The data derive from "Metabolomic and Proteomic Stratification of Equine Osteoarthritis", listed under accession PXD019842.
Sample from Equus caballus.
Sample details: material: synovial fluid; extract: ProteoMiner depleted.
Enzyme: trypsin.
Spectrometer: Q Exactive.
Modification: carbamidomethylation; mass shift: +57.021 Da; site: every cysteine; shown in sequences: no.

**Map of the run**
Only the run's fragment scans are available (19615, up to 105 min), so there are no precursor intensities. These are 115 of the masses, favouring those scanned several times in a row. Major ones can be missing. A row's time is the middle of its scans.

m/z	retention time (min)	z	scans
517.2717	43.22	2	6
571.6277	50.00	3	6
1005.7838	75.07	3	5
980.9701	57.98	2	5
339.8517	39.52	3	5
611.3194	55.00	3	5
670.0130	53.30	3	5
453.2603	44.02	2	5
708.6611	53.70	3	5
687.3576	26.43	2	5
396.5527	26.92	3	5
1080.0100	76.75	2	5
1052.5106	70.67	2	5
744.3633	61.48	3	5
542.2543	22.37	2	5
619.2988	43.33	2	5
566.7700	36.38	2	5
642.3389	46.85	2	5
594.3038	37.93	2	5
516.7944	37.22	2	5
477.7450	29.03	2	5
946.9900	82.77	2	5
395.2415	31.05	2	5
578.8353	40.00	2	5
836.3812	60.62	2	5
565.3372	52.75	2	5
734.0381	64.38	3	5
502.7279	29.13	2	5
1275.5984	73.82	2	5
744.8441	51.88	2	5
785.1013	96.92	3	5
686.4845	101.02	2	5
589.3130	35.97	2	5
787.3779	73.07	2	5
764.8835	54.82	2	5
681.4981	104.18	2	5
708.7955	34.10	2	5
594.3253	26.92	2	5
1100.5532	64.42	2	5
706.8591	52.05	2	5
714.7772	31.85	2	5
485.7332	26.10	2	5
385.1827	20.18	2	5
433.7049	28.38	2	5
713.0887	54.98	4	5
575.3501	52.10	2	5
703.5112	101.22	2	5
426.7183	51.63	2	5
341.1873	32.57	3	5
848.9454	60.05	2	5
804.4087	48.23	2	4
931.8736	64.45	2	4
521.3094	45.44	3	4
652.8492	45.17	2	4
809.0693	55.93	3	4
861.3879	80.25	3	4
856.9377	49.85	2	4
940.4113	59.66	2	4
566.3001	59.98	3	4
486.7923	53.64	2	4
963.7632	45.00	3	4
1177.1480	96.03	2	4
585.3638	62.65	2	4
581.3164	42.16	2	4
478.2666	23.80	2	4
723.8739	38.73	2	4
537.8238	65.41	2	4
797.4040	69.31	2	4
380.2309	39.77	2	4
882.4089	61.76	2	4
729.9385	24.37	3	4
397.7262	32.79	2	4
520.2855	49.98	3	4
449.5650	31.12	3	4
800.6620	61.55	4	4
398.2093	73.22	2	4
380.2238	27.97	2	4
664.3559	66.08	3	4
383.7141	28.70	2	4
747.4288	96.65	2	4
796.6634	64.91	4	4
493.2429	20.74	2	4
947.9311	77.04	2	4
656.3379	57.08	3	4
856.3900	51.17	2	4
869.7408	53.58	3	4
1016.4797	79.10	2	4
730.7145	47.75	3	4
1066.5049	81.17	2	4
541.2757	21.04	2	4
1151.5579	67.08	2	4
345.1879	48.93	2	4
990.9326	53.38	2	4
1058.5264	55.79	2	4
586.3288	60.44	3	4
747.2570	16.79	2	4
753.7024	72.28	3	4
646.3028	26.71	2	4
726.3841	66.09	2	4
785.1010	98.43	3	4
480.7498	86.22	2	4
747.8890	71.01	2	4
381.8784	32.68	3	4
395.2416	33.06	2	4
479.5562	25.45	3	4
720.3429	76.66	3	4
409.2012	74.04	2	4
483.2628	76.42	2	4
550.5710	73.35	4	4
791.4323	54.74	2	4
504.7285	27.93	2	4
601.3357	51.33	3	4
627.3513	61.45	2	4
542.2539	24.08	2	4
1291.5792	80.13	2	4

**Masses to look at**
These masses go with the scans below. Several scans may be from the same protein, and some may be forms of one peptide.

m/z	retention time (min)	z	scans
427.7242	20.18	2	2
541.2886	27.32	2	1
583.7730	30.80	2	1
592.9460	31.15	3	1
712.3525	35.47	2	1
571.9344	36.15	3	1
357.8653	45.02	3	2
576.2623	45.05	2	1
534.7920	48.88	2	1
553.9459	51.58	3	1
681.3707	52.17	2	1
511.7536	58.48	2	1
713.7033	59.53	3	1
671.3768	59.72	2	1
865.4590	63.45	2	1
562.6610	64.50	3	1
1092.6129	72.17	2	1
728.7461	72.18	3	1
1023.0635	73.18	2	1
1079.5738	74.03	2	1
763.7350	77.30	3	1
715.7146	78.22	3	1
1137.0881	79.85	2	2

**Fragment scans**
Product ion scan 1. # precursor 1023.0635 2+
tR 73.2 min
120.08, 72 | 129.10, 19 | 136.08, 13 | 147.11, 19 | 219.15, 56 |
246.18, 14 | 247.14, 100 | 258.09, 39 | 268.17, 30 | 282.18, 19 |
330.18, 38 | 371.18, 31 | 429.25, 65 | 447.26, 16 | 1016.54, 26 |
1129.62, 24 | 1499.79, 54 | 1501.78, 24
Fragment annotation:
y1: 147.11
y2: 246.18
y10: 1016.54
y11: 1129.62
y14: 1499.79
b2: 247.14
b4: 447.26
y1-18: 129.10
b4-18: 429.25
a2: 219.15
int. PC: 258.09
int. PCI: 371.18
F immonium: 120.08
Peptide call: VFLSVPCILGQNGISDVVK
Match probability: 0.90

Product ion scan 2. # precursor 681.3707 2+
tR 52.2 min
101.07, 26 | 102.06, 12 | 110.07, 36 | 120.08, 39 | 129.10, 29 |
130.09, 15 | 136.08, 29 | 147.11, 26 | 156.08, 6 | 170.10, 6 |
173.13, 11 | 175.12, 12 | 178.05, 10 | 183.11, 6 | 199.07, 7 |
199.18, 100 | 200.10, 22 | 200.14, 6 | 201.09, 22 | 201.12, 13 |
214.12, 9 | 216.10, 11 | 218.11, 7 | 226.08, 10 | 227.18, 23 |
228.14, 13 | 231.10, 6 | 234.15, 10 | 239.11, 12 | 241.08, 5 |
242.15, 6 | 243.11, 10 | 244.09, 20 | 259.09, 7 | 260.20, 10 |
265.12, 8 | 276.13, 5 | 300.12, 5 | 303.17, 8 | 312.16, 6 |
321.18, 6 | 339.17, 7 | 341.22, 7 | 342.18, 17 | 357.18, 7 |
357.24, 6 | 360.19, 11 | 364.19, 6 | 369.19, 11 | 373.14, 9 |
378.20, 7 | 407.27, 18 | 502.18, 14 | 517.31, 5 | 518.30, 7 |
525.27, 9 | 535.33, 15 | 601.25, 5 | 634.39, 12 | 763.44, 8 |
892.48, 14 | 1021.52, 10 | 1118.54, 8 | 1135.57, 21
Fragment annotation:
y1: 147.11
y2: 260.20
y3: 407.27
y4: 535.33
y5: 634.39
y6: 763.44
y7: 892.48
y8: 1021.52
y9: 1135.57
b2: 227.18
b3: 341.22
y1-18: 129.10
y1-17: 130.09
y4-18: 517.31
y4-17: 518.30
y9-17: 1118.54
a2: 199.18
int. INE-18: 339.17
int. INE: 357.18
int. NEE: 373.14
int. NEEE: 502.18
Q immonium: 101.07
E immonium: 102.06
F immonium: 120.08
Peptide call: IINEEEVQFLK
Match probability: 0.99

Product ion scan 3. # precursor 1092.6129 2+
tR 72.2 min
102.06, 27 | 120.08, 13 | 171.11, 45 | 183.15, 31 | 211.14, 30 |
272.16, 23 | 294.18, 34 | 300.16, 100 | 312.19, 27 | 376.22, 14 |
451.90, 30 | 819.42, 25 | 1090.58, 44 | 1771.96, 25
Fragment annotation:
y3: 376.22
y8: 819.42
y11: 1090.58
b2: 171.11
b3: 300.16
a3: 272.16
int. IP-28: 183.15
int. IP: 211.14
int. PIT-18: 294.18
int. PIT: 312.19
E immonium: 102.06
Peptide call: LGEIPITVTAVSLAASDAVTQK
Match probability: 0.90

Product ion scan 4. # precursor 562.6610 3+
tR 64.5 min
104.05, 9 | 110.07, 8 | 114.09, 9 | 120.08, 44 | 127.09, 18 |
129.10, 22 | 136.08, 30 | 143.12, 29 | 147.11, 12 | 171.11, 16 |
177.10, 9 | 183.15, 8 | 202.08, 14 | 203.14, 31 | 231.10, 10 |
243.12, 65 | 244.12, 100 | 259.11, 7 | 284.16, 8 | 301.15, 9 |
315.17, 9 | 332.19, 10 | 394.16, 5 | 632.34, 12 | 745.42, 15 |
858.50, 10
Fragment annotation:
y1: 147.11
y3: 332.19
y6: 632.34
y7: 745.42
y8: 858.50
b2: 171.11
y1-18: 129.10
y3-17: 315.17
a2: 143.12
int. VSN: 301.15
M immonium: 104.05
Peptide call: AVMVSNILLISNVNAK
Match probability: 0.90

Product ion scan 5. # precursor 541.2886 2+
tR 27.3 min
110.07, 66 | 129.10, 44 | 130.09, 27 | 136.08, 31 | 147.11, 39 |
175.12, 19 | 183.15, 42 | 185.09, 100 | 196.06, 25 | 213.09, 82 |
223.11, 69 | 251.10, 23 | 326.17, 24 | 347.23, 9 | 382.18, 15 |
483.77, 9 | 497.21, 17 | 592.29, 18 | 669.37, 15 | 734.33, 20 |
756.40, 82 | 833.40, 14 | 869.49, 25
Fragment annotation:
y1: 147.11
y3: 347.23
y6: 669.37
y7: 756.40
y8: 869.49
y9^2+: 483.77
b2: 213.09
b3: 326.17
y1-18: 129.10
y1-17: 130.09
a2: 185.09
H immonium: 110.07
Peptide call: DPLSANHSLK
Match probability: 0.90

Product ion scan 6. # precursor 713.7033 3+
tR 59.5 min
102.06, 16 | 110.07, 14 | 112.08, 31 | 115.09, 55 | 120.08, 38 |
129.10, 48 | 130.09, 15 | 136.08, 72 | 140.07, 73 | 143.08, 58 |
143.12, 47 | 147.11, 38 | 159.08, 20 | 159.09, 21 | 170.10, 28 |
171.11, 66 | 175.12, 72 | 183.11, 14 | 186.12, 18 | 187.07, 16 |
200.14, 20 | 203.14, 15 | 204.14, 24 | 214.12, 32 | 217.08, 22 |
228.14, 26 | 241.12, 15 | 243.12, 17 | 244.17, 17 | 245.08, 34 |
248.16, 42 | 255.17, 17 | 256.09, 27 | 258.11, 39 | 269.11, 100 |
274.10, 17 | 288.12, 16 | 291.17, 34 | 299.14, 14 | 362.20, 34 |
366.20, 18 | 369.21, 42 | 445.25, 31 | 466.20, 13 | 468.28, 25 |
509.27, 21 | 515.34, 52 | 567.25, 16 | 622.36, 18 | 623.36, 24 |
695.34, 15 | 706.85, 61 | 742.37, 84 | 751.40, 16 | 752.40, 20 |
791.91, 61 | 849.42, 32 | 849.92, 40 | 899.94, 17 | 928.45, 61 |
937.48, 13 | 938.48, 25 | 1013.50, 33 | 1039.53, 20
Fragment annotation:
y1: 175.12
y4: 515.34
y13^2+: 706.85
y14^2+: 742.37
y15^2+: 791.91
y16^2+: 849.42
y17^2+: 899.94
y18^2+: 928.45
y20^2+: 1013.50
b2: 171.11
a2: 143.12
int. GLG: 228.14
int. GTD-18: 256.09
int. GTD: 274.10
Y immonium: 136.08
y16^2+ iso1: 849.92
Peptide call: IGLGTDVAGGYSSSMLDAIRR
Match probability: 0.99

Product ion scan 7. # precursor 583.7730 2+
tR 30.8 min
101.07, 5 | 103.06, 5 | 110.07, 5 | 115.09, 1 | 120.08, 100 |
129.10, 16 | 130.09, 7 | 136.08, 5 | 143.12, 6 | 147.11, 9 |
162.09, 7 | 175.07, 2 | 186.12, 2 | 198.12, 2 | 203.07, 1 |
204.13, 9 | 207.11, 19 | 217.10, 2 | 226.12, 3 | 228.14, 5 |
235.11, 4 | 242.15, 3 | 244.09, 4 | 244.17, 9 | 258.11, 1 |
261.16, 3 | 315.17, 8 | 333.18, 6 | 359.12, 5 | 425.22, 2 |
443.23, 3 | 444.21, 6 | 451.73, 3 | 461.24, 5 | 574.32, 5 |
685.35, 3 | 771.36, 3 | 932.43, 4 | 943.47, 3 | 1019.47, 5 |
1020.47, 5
Fragment annotation:
y1: 147.11
y2: 204.13
y3: 333.18
y4: 461.24
y5: 574.32
y8: 932.43
y9: 1019.47
b2: 235.11
y1-18: 129.10
y1-17: 130.09
y2-18: 186.12
y3-18: 315.17
y4-18: 443.23
y4-17: 444.21
y6-17: 685.35
b2-18: 217.10
a2: 207.11
int. SD-28: 175.07
int. SD: 203.07
int. QL: 242.15
int. DQ: 244.09
int. QE: 258.11
int. DDQ: 359.12
Q immonium: 101.07
F immonium: 120.08
y9 iso1: 1020.47
Peptide call: FSDDQLQEGK
Match probability: 0.99

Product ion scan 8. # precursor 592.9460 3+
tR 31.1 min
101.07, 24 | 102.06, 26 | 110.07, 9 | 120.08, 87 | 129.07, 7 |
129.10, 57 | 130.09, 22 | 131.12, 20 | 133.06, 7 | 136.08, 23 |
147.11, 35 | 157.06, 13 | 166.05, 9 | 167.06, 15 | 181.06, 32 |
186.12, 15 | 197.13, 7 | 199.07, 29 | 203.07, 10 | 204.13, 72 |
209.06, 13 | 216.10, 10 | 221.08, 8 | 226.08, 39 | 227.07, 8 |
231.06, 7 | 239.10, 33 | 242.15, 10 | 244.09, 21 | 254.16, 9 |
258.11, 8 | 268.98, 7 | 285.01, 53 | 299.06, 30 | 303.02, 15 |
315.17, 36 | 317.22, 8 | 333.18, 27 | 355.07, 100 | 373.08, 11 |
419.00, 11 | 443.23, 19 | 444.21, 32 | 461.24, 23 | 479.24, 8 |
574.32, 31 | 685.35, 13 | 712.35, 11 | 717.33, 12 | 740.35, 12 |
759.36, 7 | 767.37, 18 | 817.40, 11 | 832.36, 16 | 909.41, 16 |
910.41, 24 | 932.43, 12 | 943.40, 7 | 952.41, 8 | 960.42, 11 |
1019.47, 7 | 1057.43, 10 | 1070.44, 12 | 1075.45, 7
Relative to scan 7, this peptide measures about 610.28 Da heavier. Shared peaks include that scan's y1, y2, y3, y4, y5, y8 and y9.
Fragment annotation:
y1: 147.11
y2: 204.13
y3: 333.18
y4: 461.24
y5: 574.32
y7: 817.40
y8: 932.43
y9: 1019.47
y13^2+: 767.37
b2: 244.09
b8: 960.42
b9: 1075.45
y1-18: 129.10
y1-17: 130.09
y2-18: 186.12
y3-18: 315.17
y4-18: 443.23
y4-17: 444.21
y6-17: 685.35
b2-18: 226.08
b2-17: 227.07
b4-18: 479.24
b6-18: 740.35
b8-17: 943.40
b9-18: 1057.43
a1: 102.06
a2: 216.10
int. SD: 203.07
int. DD: 231.06
int. QL: 242.15
int. PR: 254.16
int. QE: 258.11
int. PRNFSD: 717.33
Q immonium: 101.07
F immonium: 120.08
Peptide call: ENPRNFSDDQLQEGK
Match probability: 0.99

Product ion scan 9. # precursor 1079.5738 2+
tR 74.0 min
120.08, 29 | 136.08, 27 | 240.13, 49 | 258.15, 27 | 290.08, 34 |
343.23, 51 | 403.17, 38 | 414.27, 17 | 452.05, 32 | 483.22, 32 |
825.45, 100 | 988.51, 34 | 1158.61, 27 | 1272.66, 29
Fragment annotation:
y3: 343.23
y4: 414.27
y8: 825.45
y9: 988.51
y11: 1158.61
y12: 1272.66
b3: 258.15
b3-18: 240.13
int. CE: 290.08
int. LCE: 403.17
int. PEGQA: 483.22
Y immonium: 136.08
Peptide call: GTVLCELINGLYPEGQAPVK
Match probability: 0.90

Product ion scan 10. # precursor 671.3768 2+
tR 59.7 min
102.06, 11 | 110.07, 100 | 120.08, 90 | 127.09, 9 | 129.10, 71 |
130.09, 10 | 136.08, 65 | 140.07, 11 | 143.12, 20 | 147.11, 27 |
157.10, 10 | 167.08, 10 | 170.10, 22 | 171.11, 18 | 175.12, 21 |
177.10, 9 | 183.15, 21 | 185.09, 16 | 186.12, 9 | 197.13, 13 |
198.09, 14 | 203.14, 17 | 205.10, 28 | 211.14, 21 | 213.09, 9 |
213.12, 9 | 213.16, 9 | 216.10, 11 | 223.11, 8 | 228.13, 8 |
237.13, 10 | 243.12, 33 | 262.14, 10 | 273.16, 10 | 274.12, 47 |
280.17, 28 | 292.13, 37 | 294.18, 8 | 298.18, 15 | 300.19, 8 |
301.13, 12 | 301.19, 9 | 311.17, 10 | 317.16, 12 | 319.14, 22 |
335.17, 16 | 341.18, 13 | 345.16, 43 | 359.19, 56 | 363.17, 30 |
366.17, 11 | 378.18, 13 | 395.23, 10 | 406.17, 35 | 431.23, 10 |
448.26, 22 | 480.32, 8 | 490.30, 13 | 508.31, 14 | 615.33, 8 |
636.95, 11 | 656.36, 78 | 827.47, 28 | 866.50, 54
Fragment annotation:
y1: 147.11
y2: 262.14
y3: 359.19
y6: 656.36
y8: 866.50
b2: 205.10
b3: 292.13
b4: 363.17
y1-18: 129.10
y1-17: 130.09
y3-18: 341.18
b3-18: 274.12
b4-18: 345.16
a2: 177.10
a4: 335.17
int. GSA-18: 198.09
int. GSA: 216.10
int. IPS-18: 280.17
int. IPS: 298.18
int. PIPS: 395.23
int. PIPSL: 508.31
F immonium: 120.08
Peptide call: FGSAIPIPSLPDK
Match probability: 0.99

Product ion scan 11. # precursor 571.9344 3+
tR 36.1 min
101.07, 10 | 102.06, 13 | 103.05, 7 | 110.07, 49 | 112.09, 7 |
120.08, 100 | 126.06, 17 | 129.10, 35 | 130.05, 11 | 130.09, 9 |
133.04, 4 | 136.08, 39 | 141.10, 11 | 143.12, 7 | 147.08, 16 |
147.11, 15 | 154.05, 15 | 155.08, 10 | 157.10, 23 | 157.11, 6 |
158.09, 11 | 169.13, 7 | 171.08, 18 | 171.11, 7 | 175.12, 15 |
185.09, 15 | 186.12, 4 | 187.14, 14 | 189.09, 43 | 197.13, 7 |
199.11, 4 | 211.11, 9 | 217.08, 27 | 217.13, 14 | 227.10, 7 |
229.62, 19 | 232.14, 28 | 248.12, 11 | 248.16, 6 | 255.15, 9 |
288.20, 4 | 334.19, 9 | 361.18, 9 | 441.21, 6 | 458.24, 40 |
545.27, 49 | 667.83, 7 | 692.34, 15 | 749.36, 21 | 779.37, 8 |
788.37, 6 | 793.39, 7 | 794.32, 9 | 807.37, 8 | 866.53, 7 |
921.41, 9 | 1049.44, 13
Fragment annotation:
y1: 175.12
y2: 232.14
y3: 361.18
y4: 458.24
y4^2+: 229.62
y5: 545.27
y6: 692.34
y7: 793.39
y12^2+: 667.83
y13^2+: 749.36
b2: 217.08
b7: 807.37
b8: 921.41
y1-18: 157.11
y1-17: 158.09
y4-17: 441.21
a2: 189.09
a7: 779.37
int. GV-28: 129.10
int. GV: 157.10
int. SP: 185.09
int. PE-28: 199.11
int. PE: 227.10
E immonium: 102.06
R-17 immonium: 112.09
F immonium: 120.08
Y immonium: 136.08
Peptide call: SEYDRGVNTFSPEGR
Match probability: 0.99

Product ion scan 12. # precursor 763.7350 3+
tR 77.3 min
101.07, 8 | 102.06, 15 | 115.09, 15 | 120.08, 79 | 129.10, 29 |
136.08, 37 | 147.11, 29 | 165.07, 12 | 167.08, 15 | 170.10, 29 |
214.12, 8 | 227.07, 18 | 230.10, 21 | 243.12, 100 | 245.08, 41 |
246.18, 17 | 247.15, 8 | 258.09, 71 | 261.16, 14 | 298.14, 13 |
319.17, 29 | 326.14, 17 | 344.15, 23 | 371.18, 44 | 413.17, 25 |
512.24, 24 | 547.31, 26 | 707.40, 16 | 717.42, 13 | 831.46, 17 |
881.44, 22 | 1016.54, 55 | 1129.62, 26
Compared with scan 1, this peptide measures about 244.07 Da heavier. The peaks in common include scan 1's y1, y2, y10 and y11.
Fragment annotation:
y1: 147.11
y2: 246.18
y5: 547.31
y7: 717.42
y8: 831.46
y10: 1016.54
y11: 1129.62
b2: 245.08
b3: 344.15
y1-18: 129.10
b2-18: 227.07
b3-18: 326.14
a1: 102.06
int. PC-28: 230.10
int. VF: 247.15
int. PC: 258.09
int. FL: 261.16
int. PCI: 371.18
Q immonium: 101.07
F immonium: 120.08
Peptide call: EDVFLSVPCILGQNGISDVVK
Match probability: 0.90

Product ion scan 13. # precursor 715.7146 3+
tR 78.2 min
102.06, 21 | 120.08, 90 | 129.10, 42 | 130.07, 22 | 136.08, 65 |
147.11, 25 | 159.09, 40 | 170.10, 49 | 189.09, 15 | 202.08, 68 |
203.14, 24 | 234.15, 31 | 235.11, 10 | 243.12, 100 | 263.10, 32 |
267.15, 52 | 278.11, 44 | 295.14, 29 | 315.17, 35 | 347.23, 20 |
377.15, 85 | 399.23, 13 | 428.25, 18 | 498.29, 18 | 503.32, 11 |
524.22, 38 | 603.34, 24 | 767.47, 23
Fragment annotation:
y1: 147.11
y2: 234.15
y3: 347.23
y5: 503.32
b2: 202.08
b3: 315.17
b4: 428.25
y1-18: 129.10
E immonium: 102.06
W immonium: 159.09
Peptide call: SNLIQQWLSEQSDLGVISK
Match probability: 0.90

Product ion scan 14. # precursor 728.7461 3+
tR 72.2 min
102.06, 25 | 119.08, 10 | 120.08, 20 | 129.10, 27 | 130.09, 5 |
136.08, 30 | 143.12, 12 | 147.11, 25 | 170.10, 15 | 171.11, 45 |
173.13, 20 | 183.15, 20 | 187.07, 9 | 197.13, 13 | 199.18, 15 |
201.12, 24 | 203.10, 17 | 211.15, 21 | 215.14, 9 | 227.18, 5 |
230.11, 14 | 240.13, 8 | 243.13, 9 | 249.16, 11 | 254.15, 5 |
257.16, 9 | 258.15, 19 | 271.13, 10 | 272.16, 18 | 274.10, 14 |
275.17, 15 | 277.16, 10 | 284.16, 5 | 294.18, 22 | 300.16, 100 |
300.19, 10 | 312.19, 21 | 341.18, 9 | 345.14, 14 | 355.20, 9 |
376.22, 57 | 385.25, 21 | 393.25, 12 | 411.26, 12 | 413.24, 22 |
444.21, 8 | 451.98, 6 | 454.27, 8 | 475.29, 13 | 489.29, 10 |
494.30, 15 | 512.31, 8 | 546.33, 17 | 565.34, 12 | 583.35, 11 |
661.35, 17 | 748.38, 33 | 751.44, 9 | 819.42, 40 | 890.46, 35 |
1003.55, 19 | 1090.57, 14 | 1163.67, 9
Same neutral mass as scan 3, at another charge and at about the same time. Shared peaks include scan 3's b2, b3, y3, y8 and y11.
Fragment annotation:
y1: 147.11
y2: 275.17
y3: 376.22
y4: 475.29
y5: 546.33
y6: 661.35
y7: 748.38
y8: 819.42
y9: 890.46
y10: 1003.55
y11: 1090.57
b2: 171.11
b3: 300.16
b4: 413.24
y1-18: 129.10
y1-17: 130.09
y2-18: 257.16
y2-17: 258.15
b12-18: 1163.67
a2: 143.12
a3: 272.16
a4: 385.25
int. TV-28: 173.13
int. IP-28: 183.15
int. GE: 187.07
int. IT-18: 197.13
int. TV: 201.12
int. IP: 211.15
int. IT: 215.14
int. TQ: 230.11
int. EI: 243.13
int. ASD: 274.10
int. PIT-18: 294.18
int. VSL: 300.19
int. PIT: 312.19
int. AASD: 345.14
int. PITV: 411.26
int. PITVT: 512.31
int. PITVTA: 583.35
E immonium: 102.06
Peptide call: LGEIPITVTAVSLAASDAVTQK
Match probability: 0.99

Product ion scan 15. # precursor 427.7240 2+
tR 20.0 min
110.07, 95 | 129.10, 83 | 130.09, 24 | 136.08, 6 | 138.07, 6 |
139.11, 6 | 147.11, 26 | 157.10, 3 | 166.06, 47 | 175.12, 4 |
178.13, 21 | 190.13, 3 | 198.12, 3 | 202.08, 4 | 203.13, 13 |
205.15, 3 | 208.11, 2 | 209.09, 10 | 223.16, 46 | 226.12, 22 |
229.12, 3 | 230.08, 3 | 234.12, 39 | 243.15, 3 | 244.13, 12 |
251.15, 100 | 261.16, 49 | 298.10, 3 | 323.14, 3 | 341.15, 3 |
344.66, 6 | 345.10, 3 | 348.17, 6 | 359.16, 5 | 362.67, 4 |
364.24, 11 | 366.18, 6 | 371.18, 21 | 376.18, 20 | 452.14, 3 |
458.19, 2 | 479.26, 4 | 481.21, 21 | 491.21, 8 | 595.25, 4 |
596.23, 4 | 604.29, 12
Fragment annotation:
y3: 376.18
y4: 491.21
y5: 604.29
b2: 251.15
b3: 364.24
b4: 479.26
y2-18: 230.08
y3-17: 359.16
a2: 223.16
H immonium: 110.07
Peptide call: HLLDKND
Match probability: 0.70
Alternatives: anything else (prob. 0.30)

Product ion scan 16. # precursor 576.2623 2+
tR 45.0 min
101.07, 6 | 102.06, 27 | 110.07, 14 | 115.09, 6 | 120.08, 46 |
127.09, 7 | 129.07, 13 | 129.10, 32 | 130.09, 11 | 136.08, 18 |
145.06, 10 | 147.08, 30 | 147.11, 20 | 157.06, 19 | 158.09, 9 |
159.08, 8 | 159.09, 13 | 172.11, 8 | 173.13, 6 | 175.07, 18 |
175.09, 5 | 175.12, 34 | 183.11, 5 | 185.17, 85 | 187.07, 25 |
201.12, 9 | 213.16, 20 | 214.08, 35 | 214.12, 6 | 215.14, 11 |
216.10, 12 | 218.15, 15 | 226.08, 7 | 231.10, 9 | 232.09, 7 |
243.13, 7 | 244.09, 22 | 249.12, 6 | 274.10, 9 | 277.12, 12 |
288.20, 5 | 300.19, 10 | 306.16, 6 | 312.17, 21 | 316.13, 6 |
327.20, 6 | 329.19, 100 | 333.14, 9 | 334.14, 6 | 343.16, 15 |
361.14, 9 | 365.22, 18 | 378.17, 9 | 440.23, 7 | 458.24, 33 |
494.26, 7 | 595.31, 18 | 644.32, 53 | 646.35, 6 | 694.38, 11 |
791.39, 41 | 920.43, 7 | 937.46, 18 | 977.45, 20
Fragment annotation:
y1: 175.12
y3: 329.19
y4: 458.24
y5: 644.32
y6: 791.39
y7: 920.43
y8: 977.45
b2: 175.07
b3: 232.09
b4: 361.14
y1-17: 158.09
y3-17: 312.17
y4-18: 440.23
b2-18: 157.06
b3-18: 214.08
a2: 147.08
a4: 333.14
int. SG: 145.06
int. GE-28: 159.08
int. GE: 187.07
int. EF-28: 249.12
int. SGE: 274.10
int. EF: 277.12
int. WE: 316.13
int. GEF: 334.14
E immonium: 102.06
F immonium: 120.08
W immonium: 159.09
Peptide call: SSGEFWEPGR
Match probability: 0.99

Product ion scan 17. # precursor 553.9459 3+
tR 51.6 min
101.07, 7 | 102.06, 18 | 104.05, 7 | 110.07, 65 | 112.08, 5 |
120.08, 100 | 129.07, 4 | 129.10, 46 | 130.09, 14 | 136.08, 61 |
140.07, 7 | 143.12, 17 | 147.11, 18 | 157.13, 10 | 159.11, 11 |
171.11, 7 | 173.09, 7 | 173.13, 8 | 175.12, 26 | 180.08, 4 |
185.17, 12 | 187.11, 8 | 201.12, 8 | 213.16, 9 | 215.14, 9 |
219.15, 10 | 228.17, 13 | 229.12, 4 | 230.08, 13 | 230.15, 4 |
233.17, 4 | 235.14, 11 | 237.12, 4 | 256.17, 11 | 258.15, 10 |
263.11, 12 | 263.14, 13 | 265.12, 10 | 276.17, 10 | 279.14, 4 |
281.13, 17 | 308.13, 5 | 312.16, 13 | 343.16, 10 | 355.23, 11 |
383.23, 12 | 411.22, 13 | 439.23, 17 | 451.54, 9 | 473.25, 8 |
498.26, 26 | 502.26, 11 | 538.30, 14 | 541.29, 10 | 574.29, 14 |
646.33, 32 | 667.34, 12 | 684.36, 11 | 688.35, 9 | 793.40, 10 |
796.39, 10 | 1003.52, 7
Fragment annotation:
y1: 175.12
y2: 276.17
y3: 439.23
y4: 538.30
y5: 667.34
y6: 796.39
b5: 646.33
b6: 793.40
int. NID: 343.16
E immonium: 102.06
F immonium: 120.08
Y immonium: 136.08
Peptide call: FRNIDFAEEVYTR
Match probability: 0.99

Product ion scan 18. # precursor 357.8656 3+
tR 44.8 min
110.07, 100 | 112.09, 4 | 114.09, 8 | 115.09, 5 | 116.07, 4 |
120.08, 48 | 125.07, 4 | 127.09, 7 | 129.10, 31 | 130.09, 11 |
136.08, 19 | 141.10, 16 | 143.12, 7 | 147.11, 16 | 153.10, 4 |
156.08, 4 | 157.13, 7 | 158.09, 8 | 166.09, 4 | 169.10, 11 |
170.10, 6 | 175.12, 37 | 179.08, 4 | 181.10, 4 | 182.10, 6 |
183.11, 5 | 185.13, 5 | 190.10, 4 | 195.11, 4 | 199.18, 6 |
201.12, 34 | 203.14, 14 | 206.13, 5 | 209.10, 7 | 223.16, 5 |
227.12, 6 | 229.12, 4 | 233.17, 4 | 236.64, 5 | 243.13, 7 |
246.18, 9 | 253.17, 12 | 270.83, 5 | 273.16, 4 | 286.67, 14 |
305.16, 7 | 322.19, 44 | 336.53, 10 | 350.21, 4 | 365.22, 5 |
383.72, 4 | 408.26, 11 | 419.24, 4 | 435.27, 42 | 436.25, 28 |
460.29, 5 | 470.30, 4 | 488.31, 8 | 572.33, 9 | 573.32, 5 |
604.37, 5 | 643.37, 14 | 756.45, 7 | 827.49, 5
Fragment annotation:
y1: 175.12
y2: 322.19
y3: 435.27
y4: 572.33
y4^2+: 286.67
y5: 643.37
y6: 756.45
y7: 827.49
y1-17: 158.09
y2-17: 305.16
b2-64: 181.10
b4-64: 365.22
b5-64: 436.25
b6-64: 573.32
prec-64^3+: 336.53
int. PA-28: 141.10
int. AL-28: 157.13
int. PA: 169.10
int. AL: 185.13
int. AH: 209.10
H immonium: 110.07
R-17 immonium: 112.09
F immonium: 120.08
Peptide call: M(ox)PALAHIFR
Match probability: 0.99

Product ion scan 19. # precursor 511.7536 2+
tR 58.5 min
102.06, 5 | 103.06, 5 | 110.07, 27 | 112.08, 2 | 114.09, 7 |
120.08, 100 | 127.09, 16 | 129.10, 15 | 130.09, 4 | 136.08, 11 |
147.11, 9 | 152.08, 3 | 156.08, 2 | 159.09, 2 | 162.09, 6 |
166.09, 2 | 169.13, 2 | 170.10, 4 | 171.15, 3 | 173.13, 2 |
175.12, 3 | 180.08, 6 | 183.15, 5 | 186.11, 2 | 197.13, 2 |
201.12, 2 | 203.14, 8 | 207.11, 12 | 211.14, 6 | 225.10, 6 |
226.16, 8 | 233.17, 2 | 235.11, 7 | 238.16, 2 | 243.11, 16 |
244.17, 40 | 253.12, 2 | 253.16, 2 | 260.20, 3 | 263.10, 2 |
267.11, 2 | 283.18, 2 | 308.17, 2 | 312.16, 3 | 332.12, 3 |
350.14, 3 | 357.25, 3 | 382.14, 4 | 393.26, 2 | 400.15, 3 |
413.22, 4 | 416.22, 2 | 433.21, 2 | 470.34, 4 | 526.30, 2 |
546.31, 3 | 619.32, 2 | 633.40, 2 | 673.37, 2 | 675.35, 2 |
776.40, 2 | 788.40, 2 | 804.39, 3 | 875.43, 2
Fragment annotation:
y2: 243.11
y4: 413.22
y4^2+: 207.11
y5: 526.30
y6: 673.37
y7: 788.40
y8: 875.43
b2: 235.11
b3: 350.14
y2-18: 225.10
b3-18: 332.12
int. DF: 263.10
int. GLH: 308.17
int. DFLG: 433.21
H immonium: 110.07
F immonium: 120.08
Peptide call: FSDFLGLHS
Match probability: 0.99

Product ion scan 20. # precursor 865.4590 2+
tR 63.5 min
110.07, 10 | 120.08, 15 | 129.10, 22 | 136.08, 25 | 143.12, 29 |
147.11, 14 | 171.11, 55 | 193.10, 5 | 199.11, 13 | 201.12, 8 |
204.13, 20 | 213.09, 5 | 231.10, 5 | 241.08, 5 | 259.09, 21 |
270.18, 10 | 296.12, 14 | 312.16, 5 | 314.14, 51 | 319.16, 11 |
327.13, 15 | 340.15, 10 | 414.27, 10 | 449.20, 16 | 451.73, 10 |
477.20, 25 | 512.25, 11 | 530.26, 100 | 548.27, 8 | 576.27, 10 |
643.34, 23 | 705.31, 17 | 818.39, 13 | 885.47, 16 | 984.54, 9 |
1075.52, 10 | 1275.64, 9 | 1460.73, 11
Fragment annotation:
y1: 147.11
y2: 204.13
y3: 319.16
y5: 530.26
y6: 643.34
y8: 885.47
y9: 984.54
y13: 1460.73
b2: 171.11
b3: 270.18
y1-18: 129.10
y5-18: 512.25
a2: 143.12
int. PT: 199.11
int. PTD-18: 296.12
int. PTD: 314.14
int. PND: 327.13
int. PTDY: 477.20
int. PTDYV: 576.27
int. PTDYVE: 705.31
Y immonium: 136.08
Peptide call: GLVPTDYVEILPNDGK
Match probability: 0.99

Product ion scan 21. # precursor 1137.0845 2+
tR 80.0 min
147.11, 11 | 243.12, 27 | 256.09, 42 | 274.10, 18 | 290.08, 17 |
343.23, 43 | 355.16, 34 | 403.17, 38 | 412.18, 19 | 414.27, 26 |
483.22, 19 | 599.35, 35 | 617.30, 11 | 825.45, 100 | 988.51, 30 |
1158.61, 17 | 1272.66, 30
Against scan 9, this peptide measures about 115.02 Da heavier. Recurring here: that scan's y3, y4, y8, y9, y11 and y12.
Fragment annotation:
y1: 147.11
y3: 343.23
y4: 414.27
y6: 599.35
y8: 825.45
y9: 988.51
y11: 1158.61
y12: 1272.66
b3: 274.10
b3-18: 256.09
b4-18: 355.16
int. CE: 290.08
int. LCE: 403.17
int. PEGQ: 412.18
int. PEGQA: 483.22
Peptide call: DGTVLCELINGLYPEGQAPVK
Match probability: 0.90

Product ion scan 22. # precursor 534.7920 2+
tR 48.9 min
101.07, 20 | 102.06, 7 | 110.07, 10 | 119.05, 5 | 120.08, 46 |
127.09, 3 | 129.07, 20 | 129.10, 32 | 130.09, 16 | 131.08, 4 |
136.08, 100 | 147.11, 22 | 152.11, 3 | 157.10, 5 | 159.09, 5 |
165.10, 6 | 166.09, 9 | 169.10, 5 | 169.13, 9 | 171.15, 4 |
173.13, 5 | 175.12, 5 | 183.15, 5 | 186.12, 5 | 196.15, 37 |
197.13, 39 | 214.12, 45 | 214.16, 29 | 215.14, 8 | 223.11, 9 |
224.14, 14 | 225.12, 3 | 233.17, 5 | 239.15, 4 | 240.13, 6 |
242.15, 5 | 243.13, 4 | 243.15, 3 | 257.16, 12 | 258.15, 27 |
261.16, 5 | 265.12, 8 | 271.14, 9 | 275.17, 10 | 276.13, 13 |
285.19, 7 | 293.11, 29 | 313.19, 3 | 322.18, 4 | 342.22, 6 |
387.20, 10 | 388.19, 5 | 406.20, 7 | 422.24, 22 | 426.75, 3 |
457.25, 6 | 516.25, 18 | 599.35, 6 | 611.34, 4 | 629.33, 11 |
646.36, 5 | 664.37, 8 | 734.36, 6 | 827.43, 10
Fragment annotation:
y1: 147.11
y2: 275.17
y3: 422.24
y5: 664.37
y6: 827.43
b2: 242.15
y1-18: 129.10
y1-17: 130.09
y2-18: 257.16
y2-17: 258.15
y5-18: 646.36
b2-18: 224.14
b2-17: 225.12
b3-18: 387.20
b3-17: 388.19
b4-18: 516.25
b5-18: 629.33
a1: 101.07
a2: 214.16
int. EI-28: 215.14
int. IF-28: 233.17
int. EI: 243.13
int. IF: 261.16
int. YE-28: 265.12
int. FQ: 276.13
int. YE: 293.11
int. IYE: 406.20
E immonium: 102.06
F immonium: 120.08
Y immonium: 136.08
Peptide call: QIYEIFQK
Match probability: 0.99

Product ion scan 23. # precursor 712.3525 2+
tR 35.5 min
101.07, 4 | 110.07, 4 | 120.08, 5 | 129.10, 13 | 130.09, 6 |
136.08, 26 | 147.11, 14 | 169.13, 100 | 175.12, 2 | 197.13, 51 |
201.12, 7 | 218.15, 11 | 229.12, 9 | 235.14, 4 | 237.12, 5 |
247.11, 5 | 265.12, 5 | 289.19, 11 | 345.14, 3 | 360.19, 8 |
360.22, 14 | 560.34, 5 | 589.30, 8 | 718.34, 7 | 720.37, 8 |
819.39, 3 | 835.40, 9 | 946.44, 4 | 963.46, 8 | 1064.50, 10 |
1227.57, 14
Fragment annotation:
y1: 147.11
y2: 218.15
y3: 289.19
y4: 360.22
y6: 560.34
y7: 720.37
y8: 835.40
y9: 963.46
y10: 1064.50
y11: 1227.57
b2: 197.13
b3: 360.19
b5: 589.30
y1-18: 129.10
y1-17: 130.09
y2-17: 201.12
y9-17: 946.44
a2: 169.13
int. YT-28: 237.12
int. YT-18: 247.11
int. YT: 265.12
int. TQD: 345.14
Q immonium: 101.07
Y immonium: 136.08
Peptide call: PVYTQDCSLAAAK
Match probability: 0.99

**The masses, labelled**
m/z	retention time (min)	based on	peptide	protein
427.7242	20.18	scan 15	HLLDKND (uncertain)	CAST, if the peptide is right
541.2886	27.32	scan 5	DPLSANHSLK	-
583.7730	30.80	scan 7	FSDDQLQEGK	TAGLN2
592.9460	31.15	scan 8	ENPRNFSDDQLQEGK	TAGLN2
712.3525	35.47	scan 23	PVYTQDCSLAAAK	AARS1
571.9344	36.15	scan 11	SEYDRGVNTFSPEGR	a variant or close relative of PSMA5
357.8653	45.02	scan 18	M(ox)PALAHIFR	GDA
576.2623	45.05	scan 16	SSGEFWEPGR	CD109
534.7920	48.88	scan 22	QIYEIFQK	a variant or close relative of EIF4A1
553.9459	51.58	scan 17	FRNIDFAEEVYTR	GDA
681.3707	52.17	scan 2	IINEEEVQFLK	AARS1
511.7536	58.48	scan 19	FSDFLGLHS	SNX2
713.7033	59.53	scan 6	IGLGTDVAGGYSSSMLDAIRR	GDA
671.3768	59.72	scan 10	FGSAIPIPSLPDK	SNX9
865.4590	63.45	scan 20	GLVPTDYVEILPNDGK	SNX9
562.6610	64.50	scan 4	AVMVSNILLISNVNAK	GDA
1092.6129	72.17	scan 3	LGEIPITVTAVSLAASDAVTQK	CD109
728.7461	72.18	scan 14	LGEIPITVTAVSLAASDAVTQK	CD109
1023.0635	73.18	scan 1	VFLSVPCILGQNGISDVVK	LDHA
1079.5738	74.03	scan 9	GTVLCELINGLYPEGQAPVK	TAGLN2
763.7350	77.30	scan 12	EDVFLSVPCILGQNGISDVVK	LDHA
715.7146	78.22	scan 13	SNLIQQWLSEQSDLGVISK	CD109
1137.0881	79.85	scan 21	DGTVLCELINGLYPEGQAPVK	TAGLN2

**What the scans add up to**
- Scans 1 and 12: 2 peptides of L-lactate dehydrogenase (LDHA, A0A9L0S7B8). These scans cover residues 379-399 of its 426 residues.
- Scans 2 and 23: 2 peptides of Alanine--tRNA ligase (AARS1, F6XX28). These scans cover residues 422-432 and 713-725 of its 1016 residues.
- Scans 3, 13, 14 and 16: 3 peptides of CD109 antigen (CD109, A0A3Q2H3X2). These scans cover residues 248-266, 902-923 and 1098-1107 of its 1520 residues.
- Scans 4, 6, 17 and 18: 4 peptides of Guanine deaminase (GDA, A0A9L0RTS0). These scans cover residues 6-14, 114-126 and 325-361 of its 456 residues.
- Scans 7, 8, 9 and 21: 4 peptides of Transgelin (TAGLN2, F6QXN5). These scans cover residues 78-98 and 177-191 of its 219 residues.
- Scans 10 and 20: 2 peptides of Sorting nexin 9 (SNX9, A0A9L0SRS6). These scans cover residues 80-95 and 357-369 of its 651 residues.